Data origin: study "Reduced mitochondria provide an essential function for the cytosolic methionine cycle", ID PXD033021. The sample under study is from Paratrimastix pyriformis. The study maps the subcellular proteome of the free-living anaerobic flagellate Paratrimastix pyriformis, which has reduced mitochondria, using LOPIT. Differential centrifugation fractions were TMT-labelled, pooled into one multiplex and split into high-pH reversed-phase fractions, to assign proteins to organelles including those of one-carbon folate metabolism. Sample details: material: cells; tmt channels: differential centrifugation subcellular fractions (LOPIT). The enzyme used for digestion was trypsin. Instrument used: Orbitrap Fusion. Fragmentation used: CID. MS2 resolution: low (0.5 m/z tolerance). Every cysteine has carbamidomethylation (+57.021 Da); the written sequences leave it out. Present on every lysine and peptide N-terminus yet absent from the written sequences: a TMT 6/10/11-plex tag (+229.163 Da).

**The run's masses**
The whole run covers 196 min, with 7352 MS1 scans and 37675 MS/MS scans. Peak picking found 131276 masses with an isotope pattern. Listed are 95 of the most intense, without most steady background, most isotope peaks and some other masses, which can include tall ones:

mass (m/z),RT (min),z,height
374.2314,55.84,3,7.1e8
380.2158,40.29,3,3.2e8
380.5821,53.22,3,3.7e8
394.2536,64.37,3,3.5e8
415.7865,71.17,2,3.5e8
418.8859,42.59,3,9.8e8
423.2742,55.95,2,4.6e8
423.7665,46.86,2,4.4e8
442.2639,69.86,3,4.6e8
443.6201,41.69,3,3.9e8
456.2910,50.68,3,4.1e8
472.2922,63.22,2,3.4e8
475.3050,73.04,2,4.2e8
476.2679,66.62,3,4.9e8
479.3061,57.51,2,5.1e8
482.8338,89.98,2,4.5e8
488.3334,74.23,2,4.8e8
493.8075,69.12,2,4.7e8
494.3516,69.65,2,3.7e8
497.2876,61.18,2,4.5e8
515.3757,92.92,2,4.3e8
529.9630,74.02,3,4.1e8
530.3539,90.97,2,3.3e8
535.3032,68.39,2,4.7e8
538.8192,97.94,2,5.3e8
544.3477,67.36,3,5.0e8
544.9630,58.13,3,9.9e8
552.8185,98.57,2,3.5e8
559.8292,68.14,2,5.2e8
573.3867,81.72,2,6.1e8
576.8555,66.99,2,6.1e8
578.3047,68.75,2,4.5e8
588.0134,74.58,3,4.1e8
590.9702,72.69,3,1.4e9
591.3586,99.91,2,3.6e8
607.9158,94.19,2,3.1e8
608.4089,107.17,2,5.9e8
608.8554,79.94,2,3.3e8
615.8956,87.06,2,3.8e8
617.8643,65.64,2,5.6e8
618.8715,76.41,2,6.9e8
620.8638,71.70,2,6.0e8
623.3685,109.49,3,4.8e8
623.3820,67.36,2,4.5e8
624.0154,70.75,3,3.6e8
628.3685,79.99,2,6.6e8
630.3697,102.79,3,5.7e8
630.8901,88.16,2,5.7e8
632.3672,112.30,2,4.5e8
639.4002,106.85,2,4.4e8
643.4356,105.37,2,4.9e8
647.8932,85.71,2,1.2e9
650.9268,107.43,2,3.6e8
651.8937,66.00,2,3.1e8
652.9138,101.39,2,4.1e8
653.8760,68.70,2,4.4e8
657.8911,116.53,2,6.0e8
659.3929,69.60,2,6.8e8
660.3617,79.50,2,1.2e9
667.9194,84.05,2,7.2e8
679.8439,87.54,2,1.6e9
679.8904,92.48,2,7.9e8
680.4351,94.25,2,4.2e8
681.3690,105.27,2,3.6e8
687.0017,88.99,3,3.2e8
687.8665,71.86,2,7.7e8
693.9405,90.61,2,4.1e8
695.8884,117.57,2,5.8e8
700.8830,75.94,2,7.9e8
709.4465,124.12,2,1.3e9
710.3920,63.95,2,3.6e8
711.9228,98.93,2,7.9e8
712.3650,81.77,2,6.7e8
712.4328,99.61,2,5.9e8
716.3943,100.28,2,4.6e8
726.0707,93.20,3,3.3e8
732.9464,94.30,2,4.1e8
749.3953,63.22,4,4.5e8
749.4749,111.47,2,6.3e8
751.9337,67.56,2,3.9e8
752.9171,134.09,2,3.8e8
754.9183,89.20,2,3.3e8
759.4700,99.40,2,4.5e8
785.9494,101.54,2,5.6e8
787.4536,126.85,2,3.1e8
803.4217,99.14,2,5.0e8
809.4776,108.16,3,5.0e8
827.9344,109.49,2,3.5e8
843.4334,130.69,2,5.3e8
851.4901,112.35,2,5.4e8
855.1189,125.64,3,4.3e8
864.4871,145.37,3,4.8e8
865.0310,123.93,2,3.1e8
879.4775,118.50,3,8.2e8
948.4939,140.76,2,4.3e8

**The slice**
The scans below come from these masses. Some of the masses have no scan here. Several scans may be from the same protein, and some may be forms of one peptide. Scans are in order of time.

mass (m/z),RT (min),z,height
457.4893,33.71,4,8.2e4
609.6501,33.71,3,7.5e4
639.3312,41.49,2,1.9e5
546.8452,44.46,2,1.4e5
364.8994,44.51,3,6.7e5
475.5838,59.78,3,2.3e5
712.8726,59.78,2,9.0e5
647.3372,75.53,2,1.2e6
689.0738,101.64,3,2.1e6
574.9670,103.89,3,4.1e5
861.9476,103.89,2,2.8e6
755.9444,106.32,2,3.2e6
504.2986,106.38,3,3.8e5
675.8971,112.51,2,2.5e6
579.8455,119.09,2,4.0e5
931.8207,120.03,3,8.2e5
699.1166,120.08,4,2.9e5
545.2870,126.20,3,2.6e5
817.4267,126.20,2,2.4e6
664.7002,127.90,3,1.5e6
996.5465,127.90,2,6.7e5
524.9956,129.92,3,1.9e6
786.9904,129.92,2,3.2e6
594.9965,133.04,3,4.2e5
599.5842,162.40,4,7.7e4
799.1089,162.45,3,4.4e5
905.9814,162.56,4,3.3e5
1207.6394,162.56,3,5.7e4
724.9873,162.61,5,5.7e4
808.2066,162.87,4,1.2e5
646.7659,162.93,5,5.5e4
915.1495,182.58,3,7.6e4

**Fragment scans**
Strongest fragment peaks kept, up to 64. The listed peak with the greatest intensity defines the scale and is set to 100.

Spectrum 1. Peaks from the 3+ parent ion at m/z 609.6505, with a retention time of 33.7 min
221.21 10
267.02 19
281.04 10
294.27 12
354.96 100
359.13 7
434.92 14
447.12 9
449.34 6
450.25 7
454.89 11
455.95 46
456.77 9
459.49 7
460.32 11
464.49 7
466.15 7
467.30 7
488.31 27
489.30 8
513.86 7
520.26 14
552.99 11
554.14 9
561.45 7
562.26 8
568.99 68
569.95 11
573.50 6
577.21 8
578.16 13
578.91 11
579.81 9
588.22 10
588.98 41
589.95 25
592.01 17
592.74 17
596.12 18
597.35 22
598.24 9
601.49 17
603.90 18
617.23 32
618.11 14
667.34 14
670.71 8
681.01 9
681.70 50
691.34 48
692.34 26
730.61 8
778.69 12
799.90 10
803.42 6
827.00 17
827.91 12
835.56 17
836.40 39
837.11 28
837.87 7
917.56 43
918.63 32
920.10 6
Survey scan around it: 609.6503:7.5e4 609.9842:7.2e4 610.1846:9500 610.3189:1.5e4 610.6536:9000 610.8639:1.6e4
Peak identities:
b7^2+ 568.99
b10^2+ 681.70
y7 691.34
b5^2+ 455.95
y9 917.56
y9 isotope 918.63
b3 617.23
b2 488.31
y7 isotope 692.34
precursor-H2O^3+ 603.90
b13^2+ 827.00
b3 isotope 618.11
y5-NH3 520.26
b12^2+ 778.69
a2 460.32
y12^2+ 670.71
b2 isotope 489.30
y4 466.15
y9^2+ 459.49
y9-H2O^2+ 450.25
b1 359.13
y4-NH3 449.34
y8-NH3 803.42
Leading candidate: EEEHRPEGPAPPPR
How sure: 0.99

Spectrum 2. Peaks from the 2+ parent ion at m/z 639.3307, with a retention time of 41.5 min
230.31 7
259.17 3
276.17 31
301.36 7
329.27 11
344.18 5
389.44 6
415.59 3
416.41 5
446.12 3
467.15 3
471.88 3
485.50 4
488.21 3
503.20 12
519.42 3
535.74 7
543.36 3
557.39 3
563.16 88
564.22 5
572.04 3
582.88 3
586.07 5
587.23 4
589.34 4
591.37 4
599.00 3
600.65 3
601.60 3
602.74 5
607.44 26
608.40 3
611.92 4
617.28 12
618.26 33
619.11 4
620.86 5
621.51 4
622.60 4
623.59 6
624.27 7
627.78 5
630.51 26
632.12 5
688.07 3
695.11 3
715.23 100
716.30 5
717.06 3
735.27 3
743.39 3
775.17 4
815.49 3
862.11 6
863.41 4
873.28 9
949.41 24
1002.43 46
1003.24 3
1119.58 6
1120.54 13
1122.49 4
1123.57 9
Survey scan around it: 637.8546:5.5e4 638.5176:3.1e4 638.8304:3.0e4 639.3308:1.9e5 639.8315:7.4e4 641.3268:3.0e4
Peak identities:
b5 715.23
y5 563.16
b8 1002.43
y2 276.17
precursor-H2O^2+ 630.51
y9 949.41
b3 503.20
b1 329.27
b7 873.28
b5 isotope 716.30
y5 isotope 564.22
y7 775.17
y4-H2O 488.21
b8 isotope 1003.24
Leading candidate: VSSPDGTETR
How sure: 0.99

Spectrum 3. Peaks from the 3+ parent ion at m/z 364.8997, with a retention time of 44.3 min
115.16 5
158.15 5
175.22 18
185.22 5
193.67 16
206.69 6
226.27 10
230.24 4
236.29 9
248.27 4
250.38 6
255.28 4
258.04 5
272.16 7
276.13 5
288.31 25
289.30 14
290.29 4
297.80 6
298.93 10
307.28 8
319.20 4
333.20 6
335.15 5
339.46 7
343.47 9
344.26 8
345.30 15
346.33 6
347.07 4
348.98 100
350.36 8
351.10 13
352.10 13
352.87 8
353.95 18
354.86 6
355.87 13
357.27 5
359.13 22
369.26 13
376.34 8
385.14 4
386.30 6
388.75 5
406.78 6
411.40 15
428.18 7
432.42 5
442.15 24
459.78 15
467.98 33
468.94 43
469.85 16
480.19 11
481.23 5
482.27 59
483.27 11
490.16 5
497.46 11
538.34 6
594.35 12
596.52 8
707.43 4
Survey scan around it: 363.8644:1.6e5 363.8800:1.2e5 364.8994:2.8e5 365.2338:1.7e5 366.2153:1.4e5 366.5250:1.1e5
Peak identities:
b2-NH3 482.27
precursor-H2O^3+ 359.13
y1 175.22
b1^2+ 193.67
b5^2+ 411.40
b6^2+ 459.78
y3 369.26
y5 594.35
b2-NH3 isotope 483.27
y4 497.46
b3^2+ 298.93
b3 596.52
y2 272.16
b1 386.30
y5^2+ 297.80
y6 707.43
Leading candidate: RLPQPPR
How sure: 0.99

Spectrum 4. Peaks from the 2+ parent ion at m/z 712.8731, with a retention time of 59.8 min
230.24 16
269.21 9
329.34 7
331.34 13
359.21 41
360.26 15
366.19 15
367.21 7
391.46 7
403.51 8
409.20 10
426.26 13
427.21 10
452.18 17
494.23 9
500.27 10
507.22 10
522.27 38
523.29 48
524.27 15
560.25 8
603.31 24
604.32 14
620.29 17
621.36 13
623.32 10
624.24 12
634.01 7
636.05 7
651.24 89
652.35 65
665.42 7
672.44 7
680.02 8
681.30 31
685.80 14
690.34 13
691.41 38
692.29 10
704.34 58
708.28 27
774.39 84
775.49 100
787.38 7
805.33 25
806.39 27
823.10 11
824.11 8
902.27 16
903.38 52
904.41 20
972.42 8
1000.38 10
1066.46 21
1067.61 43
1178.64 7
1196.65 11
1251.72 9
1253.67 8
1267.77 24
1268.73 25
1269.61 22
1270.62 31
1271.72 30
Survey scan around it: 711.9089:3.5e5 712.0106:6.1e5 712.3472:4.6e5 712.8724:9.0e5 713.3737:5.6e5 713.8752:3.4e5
Peak identities:
b3 651.24
y8 774.39
y9 903.38
y5 523.29
b1 359.21
b2 522.27
b4 708.28
b5 805.33
y6-NH3 603.31
y10 1066.46
y9 isotope 904.41
y6 620.29
y9^2+ 452.18
b6 902.27
y5 isotope 524.27
y4 426.26
b4-H2O 690.34
a3 623.32
y4-NH3 409.20
a2 494.23
b5-H2O 787.38
Leading candidate: EYEGPPPPPGR
How sure: 0.99

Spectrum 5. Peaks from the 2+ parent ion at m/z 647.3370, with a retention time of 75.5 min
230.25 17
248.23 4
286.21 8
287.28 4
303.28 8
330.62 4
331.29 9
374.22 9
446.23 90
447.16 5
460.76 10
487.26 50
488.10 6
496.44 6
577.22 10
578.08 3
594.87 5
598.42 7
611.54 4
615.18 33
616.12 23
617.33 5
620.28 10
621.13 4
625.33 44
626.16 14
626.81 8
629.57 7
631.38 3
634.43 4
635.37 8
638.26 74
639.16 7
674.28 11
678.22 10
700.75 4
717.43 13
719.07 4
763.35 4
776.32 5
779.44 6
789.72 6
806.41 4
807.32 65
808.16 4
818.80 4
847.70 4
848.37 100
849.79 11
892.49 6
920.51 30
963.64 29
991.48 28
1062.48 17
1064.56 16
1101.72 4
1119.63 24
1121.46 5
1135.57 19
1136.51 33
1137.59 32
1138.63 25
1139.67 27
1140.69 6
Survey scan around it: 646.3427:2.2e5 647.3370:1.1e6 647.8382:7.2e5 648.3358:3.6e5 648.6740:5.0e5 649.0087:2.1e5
Peak identities:
y8 848.37
b2 446.23
precursor-H2O^2+ 638.26
b5 807.32
y5 487.26
b6 920.51
b7 991.48
b9 1119.63
b8 1062.48
y7 717.43
b3 577.22
b4 678.22
y4 374.22
b1 331.29
y3-NH3 286.21
a1 or y3 303.28
y6-H2O 598.42
y5 isotope 488.10
a5 779.44
a6 892.49
b2 isotope 447.16
b5 isotope 808.16
b3 isotope 578.08
Leading candidate: TDMTELAAGR
How sure: 0.99

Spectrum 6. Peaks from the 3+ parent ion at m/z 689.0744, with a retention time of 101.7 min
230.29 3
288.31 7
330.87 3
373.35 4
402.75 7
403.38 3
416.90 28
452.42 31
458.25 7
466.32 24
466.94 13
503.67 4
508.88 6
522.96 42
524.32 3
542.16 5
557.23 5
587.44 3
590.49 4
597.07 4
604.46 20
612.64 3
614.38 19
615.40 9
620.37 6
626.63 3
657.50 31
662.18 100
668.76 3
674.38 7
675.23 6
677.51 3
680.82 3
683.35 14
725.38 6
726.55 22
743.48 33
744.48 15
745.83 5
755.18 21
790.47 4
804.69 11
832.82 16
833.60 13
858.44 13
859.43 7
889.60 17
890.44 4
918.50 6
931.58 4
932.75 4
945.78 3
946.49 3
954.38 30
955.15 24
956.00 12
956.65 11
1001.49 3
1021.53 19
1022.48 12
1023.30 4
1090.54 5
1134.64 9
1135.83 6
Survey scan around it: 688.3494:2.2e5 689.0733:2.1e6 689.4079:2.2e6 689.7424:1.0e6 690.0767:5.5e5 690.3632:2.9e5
Peak identities:
b8^2+ 662.18
b6^2+ 522.96
y7 743.48
b4^2+ 416.90
b5^2+ 466.32
b9^2+ 726.55
b10^2+ 755.18
b7^2+ 604.46
y6 614.38
y9 1021.53
b13^2+ 889.60
b12^2+ 832.82
y7 isotope 744.48
precursor-H2O^3+ 683.35
y8 858.44
y9 isotope 1022.48
b11^2+ 804.69
y10 1134.64
y6 isotope 615.40
y2 288.31
y8 isotope 859.43
y4 458.25
y10 isotope 1135.83
b5 931.58
b3^2+ 373.35
b1 587.44
Leading candidate: KTGSVIYDEGVGLLR
How sure: 0.99

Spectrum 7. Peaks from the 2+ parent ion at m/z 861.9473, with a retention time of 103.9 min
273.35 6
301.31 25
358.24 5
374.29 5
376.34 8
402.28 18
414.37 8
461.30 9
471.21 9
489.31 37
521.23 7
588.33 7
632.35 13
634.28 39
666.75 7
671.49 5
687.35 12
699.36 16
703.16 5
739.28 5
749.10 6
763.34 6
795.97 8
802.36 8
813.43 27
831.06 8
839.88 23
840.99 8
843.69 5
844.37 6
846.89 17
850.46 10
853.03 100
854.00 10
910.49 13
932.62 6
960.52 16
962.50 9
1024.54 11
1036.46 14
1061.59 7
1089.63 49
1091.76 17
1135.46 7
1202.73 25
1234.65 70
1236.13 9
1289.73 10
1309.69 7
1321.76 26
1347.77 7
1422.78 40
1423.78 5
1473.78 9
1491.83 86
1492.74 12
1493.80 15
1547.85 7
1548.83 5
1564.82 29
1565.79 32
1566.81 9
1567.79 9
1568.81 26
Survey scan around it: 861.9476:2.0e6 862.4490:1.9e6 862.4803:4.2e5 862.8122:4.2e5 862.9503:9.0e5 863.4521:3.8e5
Peak identities:
precursor-H2O^2+ 853.03
b12 1491.83
y11 1234.65
b8 1089.63
y13 1422.78
y6 634.28
b3 489.31
b6 813.43
y12 1321.76
b1 301.31
b9 1202.73
b2 402.28
b5 699.36
b7 960.52
y8 910.49
b12 isotope 1492.74
y9 1024.54
b10 1289.73
b3-H2O 471.21
b12-H2O 1473.78
a3 461.30
a8 1061.59
y5 521.23
y7 763.34
a1 273.35
a7 932.62
y13 isotope 1423.78
b13 1548.83
a5 671.49
a2 374.29
Leading candidate: ATSPLNFELSSDGR
How sure: 0.99

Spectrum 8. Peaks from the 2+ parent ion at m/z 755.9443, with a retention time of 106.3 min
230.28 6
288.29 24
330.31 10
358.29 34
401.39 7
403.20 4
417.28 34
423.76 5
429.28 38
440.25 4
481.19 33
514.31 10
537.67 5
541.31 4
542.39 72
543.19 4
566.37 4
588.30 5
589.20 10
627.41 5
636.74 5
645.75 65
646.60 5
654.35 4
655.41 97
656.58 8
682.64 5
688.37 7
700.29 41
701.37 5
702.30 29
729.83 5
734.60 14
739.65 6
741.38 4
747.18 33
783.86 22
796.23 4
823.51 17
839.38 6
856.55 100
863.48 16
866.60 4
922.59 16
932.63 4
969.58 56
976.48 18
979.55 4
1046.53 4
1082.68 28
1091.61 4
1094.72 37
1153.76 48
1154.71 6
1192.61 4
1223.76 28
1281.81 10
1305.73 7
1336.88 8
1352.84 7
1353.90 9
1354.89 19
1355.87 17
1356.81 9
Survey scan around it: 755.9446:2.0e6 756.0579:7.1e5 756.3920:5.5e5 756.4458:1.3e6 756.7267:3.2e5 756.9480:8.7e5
Peak identities:
y8 856.55
b4 655.41
b3 542.39
y9 969.58
y11 1153.76
b2 429.28
b9 1094.72
y3 417.28
b1 358.29
precursor-H2O^2+ 747.18
b10 1223.76
y10 1082.68
y2 288.29
b6 823.51
b7 922.59
b5-H2O 734.60
a1 330.31
a3 or y4-H2O 514.31
y5 589.20
b4 isotope 656.58
b11 1336.88
a2 401.39
y6 688.37
y11 isotope 1154.71
y8-NH3 839.38
a4 627.41
b3 isotope 543.19
b8 979.55
y7-H2O 741.38
Leading candidate: QAILPAVGDELR
How sure: 0.99

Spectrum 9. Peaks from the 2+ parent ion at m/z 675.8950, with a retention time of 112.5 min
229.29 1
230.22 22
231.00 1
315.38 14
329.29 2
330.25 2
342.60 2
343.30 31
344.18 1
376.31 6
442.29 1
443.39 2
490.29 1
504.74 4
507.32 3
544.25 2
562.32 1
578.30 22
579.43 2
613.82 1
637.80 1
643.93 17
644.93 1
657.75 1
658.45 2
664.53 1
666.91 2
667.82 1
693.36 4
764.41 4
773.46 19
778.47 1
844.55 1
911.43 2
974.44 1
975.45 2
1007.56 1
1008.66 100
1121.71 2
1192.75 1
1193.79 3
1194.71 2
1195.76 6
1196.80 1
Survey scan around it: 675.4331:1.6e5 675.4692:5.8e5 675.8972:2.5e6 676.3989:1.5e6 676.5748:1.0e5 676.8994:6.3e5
Peak identities:
y7 1008.66
b1 343.30
y3 578.30
b5 773.46
a1 315.38
y1 376.31
y4 693.36
y5 764.41
y7^2+ 504.74
y2 507.32
b4 658.45
b7 975.45
precursor-H2O^2+ 666.91
y3 isotope 579.43
Leading candidate: IPFADAMK
How sure: 0.99

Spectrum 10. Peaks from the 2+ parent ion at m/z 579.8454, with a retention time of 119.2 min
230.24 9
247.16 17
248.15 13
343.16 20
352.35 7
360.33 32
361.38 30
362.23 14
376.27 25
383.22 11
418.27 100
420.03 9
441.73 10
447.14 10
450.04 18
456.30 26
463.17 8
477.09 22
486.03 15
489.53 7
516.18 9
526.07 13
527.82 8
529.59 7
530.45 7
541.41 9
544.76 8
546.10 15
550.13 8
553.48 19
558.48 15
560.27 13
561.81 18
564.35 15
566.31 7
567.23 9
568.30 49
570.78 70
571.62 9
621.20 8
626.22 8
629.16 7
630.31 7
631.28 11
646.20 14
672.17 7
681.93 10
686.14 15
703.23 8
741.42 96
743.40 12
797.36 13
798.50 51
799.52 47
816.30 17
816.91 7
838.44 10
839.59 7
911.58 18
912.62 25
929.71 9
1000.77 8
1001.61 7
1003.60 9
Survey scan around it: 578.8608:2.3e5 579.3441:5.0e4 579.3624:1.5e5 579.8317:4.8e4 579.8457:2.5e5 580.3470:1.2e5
Peak identities:
y3 418.27
b5 741.42
precursor-H2O^2+ 570.78
b6 798.50
b2 456.30
b1 or y2-H2O 343.16
y7 816.30
y5 646.20
y4-NH3 516.18
y6 703.23
b4 626.22
y6^2+ 352.35
y5-NH3 629.16
Leading candidate: ILGLDGWR
How sure: 0.70
Alternatives: other 0.30

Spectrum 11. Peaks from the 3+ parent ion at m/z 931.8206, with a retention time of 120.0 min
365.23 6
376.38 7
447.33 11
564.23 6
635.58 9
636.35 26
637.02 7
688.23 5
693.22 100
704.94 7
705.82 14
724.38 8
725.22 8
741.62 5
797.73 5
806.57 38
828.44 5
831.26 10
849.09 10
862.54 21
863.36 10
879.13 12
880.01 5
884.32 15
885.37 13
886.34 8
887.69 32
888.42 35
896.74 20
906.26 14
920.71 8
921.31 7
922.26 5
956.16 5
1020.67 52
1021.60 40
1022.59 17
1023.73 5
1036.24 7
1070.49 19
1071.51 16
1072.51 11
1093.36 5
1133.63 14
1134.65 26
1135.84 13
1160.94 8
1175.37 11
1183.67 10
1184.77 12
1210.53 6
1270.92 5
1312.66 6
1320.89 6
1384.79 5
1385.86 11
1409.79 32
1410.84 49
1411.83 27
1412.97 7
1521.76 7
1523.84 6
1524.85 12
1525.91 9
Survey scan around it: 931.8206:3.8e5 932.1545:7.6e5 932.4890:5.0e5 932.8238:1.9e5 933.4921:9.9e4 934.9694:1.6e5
Peak identities:
b10^2+ or b4 693.22
b7 1020.67
b7 isotope 1021.60
b6-NH3 888.42
y12^2+ 887.69
y9 1409.79
b9^2+ 636.35
b13^2+ 862.54
y6 1070.49
y6 isotope 1071.51
y5 884.32
b8 1133.63
y9^2+ 705.82
y2 447.33
y11^2+ 831.26
y7 1183.67
y4 724.38
y1 376.38
y10 1523.84
a1 365.23
a3 564.23
y8 1312.66
b10 1384.79
b11^2+ 741.62
b9 1270.92
Leading candidate: YAQTIVDIHNPELWCNYAK
How sure: 0.99

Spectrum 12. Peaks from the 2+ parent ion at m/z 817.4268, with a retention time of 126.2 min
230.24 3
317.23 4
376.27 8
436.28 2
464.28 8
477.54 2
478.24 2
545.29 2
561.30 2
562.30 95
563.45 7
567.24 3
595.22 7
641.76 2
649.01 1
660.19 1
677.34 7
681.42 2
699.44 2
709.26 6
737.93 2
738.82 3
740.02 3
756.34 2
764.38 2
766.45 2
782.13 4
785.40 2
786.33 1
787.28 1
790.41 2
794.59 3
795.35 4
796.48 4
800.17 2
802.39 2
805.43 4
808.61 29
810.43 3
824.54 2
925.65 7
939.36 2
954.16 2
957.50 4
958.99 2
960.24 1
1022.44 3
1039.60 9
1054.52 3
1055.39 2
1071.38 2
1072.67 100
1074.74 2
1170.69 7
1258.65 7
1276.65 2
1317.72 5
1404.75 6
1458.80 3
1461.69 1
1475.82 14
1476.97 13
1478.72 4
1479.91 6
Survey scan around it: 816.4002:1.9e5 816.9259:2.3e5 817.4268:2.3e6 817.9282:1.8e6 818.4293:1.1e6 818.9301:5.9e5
Peak identities:
b7 1072.67
y2 562.30
precursor-H2O^2+ 808.61
y6 1039.60
y1 376.27
b2 464.28
b3 595.22
y2 isotope 563.45
y5 925.65
y7 1170.69
y3 677.34
b8 1258.65
b4 709.26
y8 1317.72
b1 317.23
b6 957.50
a3 567.24
y6-NH3 1022.44
b7-H2O 1054.52
b5 810.43
a2 436.28
Leading candidate: SFMNTFDWK
How sure: 0.99

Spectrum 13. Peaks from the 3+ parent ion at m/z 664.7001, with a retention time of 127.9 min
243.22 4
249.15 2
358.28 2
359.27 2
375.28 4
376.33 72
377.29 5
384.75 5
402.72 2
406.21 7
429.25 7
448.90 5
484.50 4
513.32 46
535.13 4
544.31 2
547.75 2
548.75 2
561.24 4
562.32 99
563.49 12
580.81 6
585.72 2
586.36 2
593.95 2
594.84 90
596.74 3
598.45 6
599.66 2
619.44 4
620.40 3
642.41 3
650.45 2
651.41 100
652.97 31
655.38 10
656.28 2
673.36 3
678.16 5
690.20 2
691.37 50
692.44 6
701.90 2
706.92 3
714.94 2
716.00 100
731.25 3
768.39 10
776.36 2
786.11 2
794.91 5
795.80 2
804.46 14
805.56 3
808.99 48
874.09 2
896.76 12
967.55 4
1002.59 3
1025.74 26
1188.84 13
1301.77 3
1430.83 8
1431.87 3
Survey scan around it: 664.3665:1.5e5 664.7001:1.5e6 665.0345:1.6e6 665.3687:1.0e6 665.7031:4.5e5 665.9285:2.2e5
Peak identities:
b9^2+ 651.41
b10^2+ 716.00
y2 562.32
b8^2+ 594.84
y1 376.33
y3 691.37
b11^2+ 808.99
b7^2+ 513.32
b7 1025.74
y4 804.46
y2 isotope 563.49
b4 655.38
b5 768.39
b10 1430.83
b2 429.25
y3 isotope 692.44
b6^2+ 448.90
y1 isotope 377.29
y5 967.55
y3-H2O 673.36
b9-H2O^2+ 642.41
b9 1301.77
y4 isotope 805.56
b10 isotope 1431.87
b10-H2O^2+ 706.92
y2-H2O 544.31
y1-NH3 359.27
b4 isotope 656.28
Leading candidate: QAPELQEYLEWK
How sure: 0.99

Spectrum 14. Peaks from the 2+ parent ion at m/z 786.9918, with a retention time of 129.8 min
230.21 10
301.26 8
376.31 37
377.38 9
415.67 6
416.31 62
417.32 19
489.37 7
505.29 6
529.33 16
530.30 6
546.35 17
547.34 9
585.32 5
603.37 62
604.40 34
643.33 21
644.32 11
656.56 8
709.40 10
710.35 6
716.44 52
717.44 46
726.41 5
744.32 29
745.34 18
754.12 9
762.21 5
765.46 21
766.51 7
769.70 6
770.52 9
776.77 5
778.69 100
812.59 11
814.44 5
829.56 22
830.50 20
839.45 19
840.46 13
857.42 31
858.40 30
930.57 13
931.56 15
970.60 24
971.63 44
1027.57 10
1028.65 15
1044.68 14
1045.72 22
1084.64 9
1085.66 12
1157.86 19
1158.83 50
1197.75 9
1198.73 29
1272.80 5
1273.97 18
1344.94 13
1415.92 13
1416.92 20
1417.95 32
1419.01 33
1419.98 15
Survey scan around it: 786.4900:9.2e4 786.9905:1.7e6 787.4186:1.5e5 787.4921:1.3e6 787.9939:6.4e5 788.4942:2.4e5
Peak identities:
y4 603.37
b2 416.31
y5 716.44
y1 376.31
b6 857.42
b5 744.32
b7 970.60
y6 829.56
b4 643.33
b2 isotope 417.32
b6-H2O 839.45
y9 1157.86
b5 isotope 745.34
y3 546.35
b3 529.33
y8 1044.68
y7 930.57
b4 isotope 644.32
y6-NH3 812.59
b8 1027.57
y1 isotope 377.38
b9 1084.64
b10 1197.75
b1 301.26
y2 489.37
b3 isotope 530.30
y6^2+ 415.67
b5-H2O 726.41
y10 1272.80
y4-H2O 585.32
Leading candidate: ADLNTILGGIK
How sure: 0.99

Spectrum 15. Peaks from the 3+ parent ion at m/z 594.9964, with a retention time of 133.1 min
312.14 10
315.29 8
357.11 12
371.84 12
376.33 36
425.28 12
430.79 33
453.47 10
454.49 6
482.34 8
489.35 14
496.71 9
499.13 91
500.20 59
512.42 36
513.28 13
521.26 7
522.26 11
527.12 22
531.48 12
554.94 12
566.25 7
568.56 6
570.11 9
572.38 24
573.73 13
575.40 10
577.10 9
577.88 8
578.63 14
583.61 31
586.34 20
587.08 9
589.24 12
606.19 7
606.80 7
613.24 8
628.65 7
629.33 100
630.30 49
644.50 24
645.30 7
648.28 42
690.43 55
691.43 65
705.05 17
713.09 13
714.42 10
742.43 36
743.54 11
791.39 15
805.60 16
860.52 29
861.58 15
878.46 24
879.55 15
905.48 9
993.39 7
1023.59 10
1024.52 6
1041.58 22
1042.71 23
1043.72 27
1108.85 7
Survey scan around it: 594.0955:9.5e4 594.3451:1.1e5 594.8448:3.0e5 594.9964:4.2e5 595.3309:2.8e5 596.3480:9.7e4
Peak identities:
y5 629.33
y5 isotope 630.30
b7-H2O^2+ 512.42
y6 742.43
b6-H2O^2+ 430.79
b6-H2O 860.52
b6 878.46
y4 572.38
b4 644.50
b7 1041.58
b5 791.39
b6-H2O isotope 861.58
b6 isotope 879.55
y3 425.28
precursor-H2O^3+ 589.24
y6^2+ 371.84
y6 isotope 743.54
y2 312.14
y7^2+ 453.47
y7 905.48
y8^2+ 496.71
a1 or y5^2+ 315.29
b9^2+ 606.80
b7^2+ 521.26
Leading candidate: ITEAFSYIGFLHR
How sure: 0.99

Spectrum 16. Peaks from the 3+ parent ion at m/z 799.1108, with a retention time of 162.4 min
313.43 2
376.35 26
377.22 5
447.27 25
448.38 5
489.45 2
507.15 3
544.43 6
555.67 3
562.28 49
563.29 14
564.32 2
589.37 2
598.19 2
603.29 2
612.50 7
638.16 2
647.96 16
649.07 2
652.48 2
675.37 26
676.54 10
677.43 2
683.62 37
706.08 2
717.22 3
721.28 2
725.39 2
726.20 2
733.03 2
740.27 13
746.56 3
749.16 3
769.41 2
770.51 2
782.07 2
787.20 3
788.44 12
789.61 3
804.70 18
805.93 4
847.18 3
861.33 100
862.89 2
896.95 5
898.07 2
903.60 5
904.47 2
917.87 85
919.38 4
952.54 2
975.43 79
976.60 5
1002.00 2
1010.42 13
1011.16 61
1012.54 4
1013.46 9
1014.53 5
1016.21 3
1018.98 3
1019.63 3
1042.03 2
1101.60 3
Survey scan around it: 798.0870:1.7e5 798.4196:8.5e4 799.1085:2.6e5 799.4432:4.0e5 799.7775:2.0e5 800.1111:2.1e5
Peak identities:
b13^2+ 861.33
b14^2+ 917.87
b15^2+ 975.43
y3 562.28
b10^2+ 683.62
y1 376.35
y4 675.37
y2 447.27
b12^2+ 804.70
b9^2+ 647.96
y3 isotope 563.29
b16^2+ 1010.42
b11^2+ or y12-H2O^2+ 740.27
y5 788.44
y4 isotope 676.54
b6 1013.46
b8^2+ 612.50
y1 isotope 377.22
y2 isotope 448.38
b6 isotope 1014.53
y7-H2O 1012.54
y5 isotope 789.61
y8 1101.60
y5-H2O 770.51
Leading candidate: HWVDMDPIAALELLDAK
How sure: 0.99

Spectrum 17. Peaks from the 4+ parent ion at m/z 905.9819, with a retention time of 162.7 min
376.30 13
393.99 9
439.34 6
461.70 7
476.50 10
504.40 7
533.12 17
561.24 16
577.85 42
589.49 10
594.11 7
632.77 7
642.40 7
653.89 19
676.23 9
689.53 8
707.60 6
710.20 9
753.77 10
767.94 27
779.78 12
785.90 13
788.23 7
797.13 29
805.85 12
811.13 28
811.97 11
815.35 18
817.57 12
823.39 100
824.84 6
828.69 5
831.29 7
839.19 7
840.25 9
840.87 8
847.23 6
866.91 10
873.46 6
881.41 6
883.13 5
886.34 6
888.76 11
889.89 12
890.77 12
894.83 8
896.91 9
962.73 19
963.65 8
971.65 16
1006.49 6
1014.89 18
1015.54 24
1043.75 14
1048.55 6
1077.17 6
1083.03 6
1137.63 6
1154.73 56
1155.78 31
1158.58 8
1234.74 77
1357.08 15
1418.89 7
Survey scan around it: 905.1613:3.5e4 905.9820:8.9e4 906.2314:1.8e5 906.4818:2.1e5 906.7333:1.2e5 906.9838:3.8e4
Peak identities:
y5 823.39
y8 1154.73
y8^2+ 577.85
y8 isotope 1155.78
y13^2+ 797.13
b13^2+ 811.13
b17^2+ 1015.54
b16-H2O^2+ 962.73
b10^2+ 653.89
b8^2+ 533.12
y3 561.24
b16^2+ 971.65
b18^2+ 1043.75
y1 376.30
b15^2+ 889.89
b7^2+ 476.50
b9^2+ 589.49
y4 676.23
y2 504.40
y8-NH3 1137.63
b19-H2O^2+ 1083.03
Leading candidate: AATLHDLIIELNSGTYSGPGNLPFSFDGQK
How sure: 0.99

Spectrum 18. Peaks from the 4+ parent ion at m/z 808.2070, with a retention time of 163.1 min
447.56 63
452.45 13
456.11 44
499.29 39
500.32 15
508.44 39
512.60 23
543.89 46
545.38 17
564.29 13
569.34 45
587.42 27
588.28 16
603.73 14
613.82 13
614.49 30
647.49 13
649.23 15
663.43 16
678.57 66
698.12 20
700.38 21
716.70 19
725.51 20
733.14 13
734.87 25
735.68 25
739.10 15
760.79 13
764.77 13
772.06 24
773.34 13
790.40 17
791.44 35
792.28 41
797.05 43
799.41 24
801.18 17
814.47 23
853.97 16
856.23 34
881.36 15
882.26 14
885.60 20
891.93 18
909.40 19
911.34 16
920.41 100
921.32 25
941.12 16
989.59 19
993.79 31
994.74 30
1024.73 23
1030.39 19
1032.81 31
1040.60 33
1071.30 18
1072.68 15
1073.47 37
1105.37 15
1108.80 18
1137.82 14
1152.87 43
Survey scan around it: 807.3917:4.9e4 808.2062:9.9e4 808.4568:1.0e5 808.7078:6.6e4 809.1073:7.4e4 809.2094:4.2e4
Peak identities:
y15^2+ 920.41
y10^2+ 678.57
y2 447.56
b5-H2O 569.34
y13^2+ 856.23
y16^2+ 993.79
b5 587.42
b6 700.38
y6 909.40
y18^2+ 1072.68
Leading candidate: SAGAALDSLASAFGAELIPHVLPHLDAK
How sure: 0.90

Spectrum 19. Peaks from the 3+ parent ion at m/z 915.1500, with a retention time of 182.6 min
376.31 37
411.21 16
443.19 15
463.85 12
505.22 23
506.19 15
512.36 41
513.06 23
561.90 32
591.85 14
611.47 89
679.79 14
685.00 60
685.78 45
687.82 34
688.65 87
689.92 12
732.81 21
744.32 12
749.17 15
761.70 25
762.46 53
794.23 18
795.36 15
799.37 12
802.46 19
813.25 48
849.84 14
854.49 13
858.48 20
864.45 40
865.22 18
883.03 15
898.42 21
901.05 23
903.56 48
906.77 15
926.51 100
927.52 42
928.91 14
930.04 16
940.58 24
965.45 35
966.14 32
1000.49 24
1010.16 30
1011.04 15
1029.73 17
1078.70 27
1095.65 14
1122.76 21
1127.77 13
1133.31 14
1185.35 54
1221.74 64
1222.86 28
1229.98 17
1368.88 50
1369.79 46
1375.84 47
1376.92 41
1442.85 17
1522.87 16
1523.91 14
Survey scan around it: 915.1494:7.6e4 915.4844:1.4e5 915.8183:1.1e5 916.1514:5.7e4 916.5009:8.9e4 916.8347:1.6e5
Peak identities:
b6 926.51
y10^2+ 688.65
b9 1221.74
b10^2+ 685.00
b10 1368.88
y10 1375.84
b10 isotope 1369.79
b6 isotope 927.52
y10 isotope 1376.92
y5 864.45
y1 376.31
y6 965.45
y15^2+ 966.14
b9 isotope 1222.86
y7 1078.70
b15^2+ 940.58
y2 505.22
b8 1122.76
y12-H2O^2+ 802.46
y11 1522.87
y11 isotope 1523.91
Leading candidate: FMSFALPVVFPAELTDDEEK
How sure: 0.99

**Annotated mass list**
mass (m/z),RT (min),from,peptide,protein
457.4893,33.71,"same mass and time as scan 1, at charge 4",EEEHRPEGPAPPPR,Uncharacterized protein (A0ABQ8UVK9)
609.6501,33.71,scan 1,EEEHRPEGPAPPPR,Uncharacterized protein (A0ABQ8UVK9)
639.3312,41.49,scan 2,VSSPDGTETR,Right handed beta helix domain-containing protein (A0ABQ8UM34)
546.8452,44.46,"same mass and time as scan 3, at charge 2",RLPQPPR,Uncharacterized protein (A0ABQ8UVK9)
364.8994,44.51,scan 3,RLPQPPR,Uncharacterized protein (A0ABQ8UVK9)
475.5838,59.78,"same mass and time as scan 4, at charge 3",EYEGPPPPPGR,Uncharacterized protein (A0ABQ8UVK9)
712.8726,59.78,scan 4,EYEGPPPPPGR,Uncharacterized protein (A0ABQ8UVK9)
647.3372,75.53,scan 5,TDMTELAAGR,Oxysterol-binding protein 9 (A0ABQ8USB9)
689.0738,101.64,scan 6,KTGSVIYDEGVGLLR,Right handed beta helix domain-containing protein (A0ABQ8UM34)
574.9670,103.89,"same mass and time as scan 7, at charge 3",ATSPLNFELSSDGR,Right handed beta helix domain-containing protein (A0ABQ8UM34)
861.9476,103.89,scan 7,ATSPLNFELSSDGR,Right handed beta helix domain-containing protein (A0ABQ8UM34)
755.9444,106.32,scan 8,QAILPAVGDELR,Importin subunit beta-2 (A0ABQ8UJC2)
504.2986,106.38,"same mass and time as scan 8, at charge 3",QAILPAVGDELR,Importin subunit beta-2 (A0ABQ8UJC2)
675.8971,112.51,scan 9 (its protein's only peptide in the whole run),IPFADAMK,Uncharacterized protein (A0ABQ8UG27) (rests on one peptide)
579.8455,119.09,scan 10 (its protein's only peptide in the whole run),ILGLDGWR (uncertain),"Anaphase-promoting complex subunit 1 (A0ABQ8UMV7), if the peptide is right (rests on one peptide)"
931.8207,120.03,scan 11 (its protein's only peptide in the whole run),YAQTIVDIHNPELWCNYAK,RRM domain-containing protein (A0ABQ8V1I8) (rests on one peptide)
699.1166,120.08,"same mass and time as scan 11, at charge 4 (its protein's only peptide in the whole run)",YAQTIVDIHNPELWCNYAK,RRM domain-containing protein (A0ABQ8V1I8) (rests on one peptide)
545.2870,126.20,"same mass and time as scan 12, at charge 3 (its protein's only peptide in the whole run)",SFMNTFDWK,Lamin-B receptor (A0ABQ8UCN0) (rests on one peptide)
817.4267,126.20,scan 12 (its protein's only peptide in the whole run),SFMNTFDWK,Lamin-B receptor (A0ABQ8UCN0) (rests on one peptide)
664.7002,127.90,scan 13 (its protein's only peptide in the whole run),QAPELQEYLEWK,HNH domain-containing protein (A0ABQ8ULI5) (rests on one peptide)
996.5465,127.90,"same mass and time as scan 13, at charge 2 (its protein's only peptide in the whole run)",QAPELQEYLEWK,HNH domain-containing protein (A0ABQ8ULI5) (rests on one peptide)
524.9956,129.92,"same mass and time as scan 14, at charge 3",ADLNTILGGIK,Importin subunit beta-2 (A0ABQ8UJC2)
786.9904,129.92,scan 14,ADLNTILGGIK,Importin subunit beta-2 (A0ABQ8UJC2)
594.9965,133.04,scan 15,ITEAFSYIGFLHR,Oxysterol-binding protein 9 (A0ABQ8USB9)
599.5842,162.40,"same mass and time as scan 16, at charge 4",HWVDMDPIAALELLDAK,Phosphatidylinositol 3-kinase 1 (A0ABQ8UWS0)
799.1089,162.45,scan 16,HWVDMDPIAALELLDAK,Phosphatidylinositol 3-kinase 1 (A0ABQ8UWS0)
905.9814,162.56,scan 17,AATLHDLIIELNSGTYSGPGNLPFSFDGQK,Right handed beta helix domain-containing protein (A0ABQ8UM34)
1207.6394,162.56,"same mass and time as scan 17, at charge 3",AATLHDLIIELNSGTYSGPGNLPFSFDGQK,Right handed beta helix domain-containing protein (A0ABQ8UM34)
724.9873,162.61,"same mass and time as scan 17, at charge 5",AATLHDLIIELNSGTYSGPGNLPFSFDGQK,Right handed beta helix domain-containing protein (A0ABQ8UM34)
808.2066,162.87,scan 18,SAGAALDSLASAFGAELIPHVLPHLDAK,Importin subunit beta-2 (A0ABQ8UJC2)
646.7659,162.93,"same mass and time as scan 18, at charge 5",SAGAALDSLASAFGAELIPHVLPHLDAK,Importin subunit beta-2 (A0ABQ8UJC2)
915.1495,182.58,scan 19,FMSFALPVVFPAELTDDEEK,Phosphatidylinositol 3-kinase 1 (A0ABQ8UWS0)

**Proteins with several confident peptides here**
- Scans 1, 3 and 4: 3 peptides of Uncharacterized protein (PAPYR_1968, A0ABQ8UVK9). These scans cover residues 561-571, 629-635 and 749-762 of its 1257 residues.
- Scans 2, 6, 7 and 17: 4 peptides of Right handed beta helix domain-containing protein (PAPYR_5098, A0ABQ8UM34). These scans cover residues 69-98, 714-728, 918-927 and 949-962 of its 1047 residues.
- Scans 5 and 15: 2 peptides of Oxysterol-binding protein 9 (PAPYR_4376, A0ABQ8USB9). These scans cover residues 154-166 and 409-418 of its 504 residues.
- Scans 8, 14 and 18: 3 peptides of Importin subunit beta-2 (PAPYR_4614, A0ABQ8UJC2). These scans cover residues 92-103, 396-423 and 918-928 of its 957 residues.
- Scans 16 and 19: 2 peptides of Phosphatidylinositol 3-kinase 1 (PAPYR_272, A0ABQ8UWS0). These scans cover residues 1175-1194 and 1455-1471 of its 1939 residues.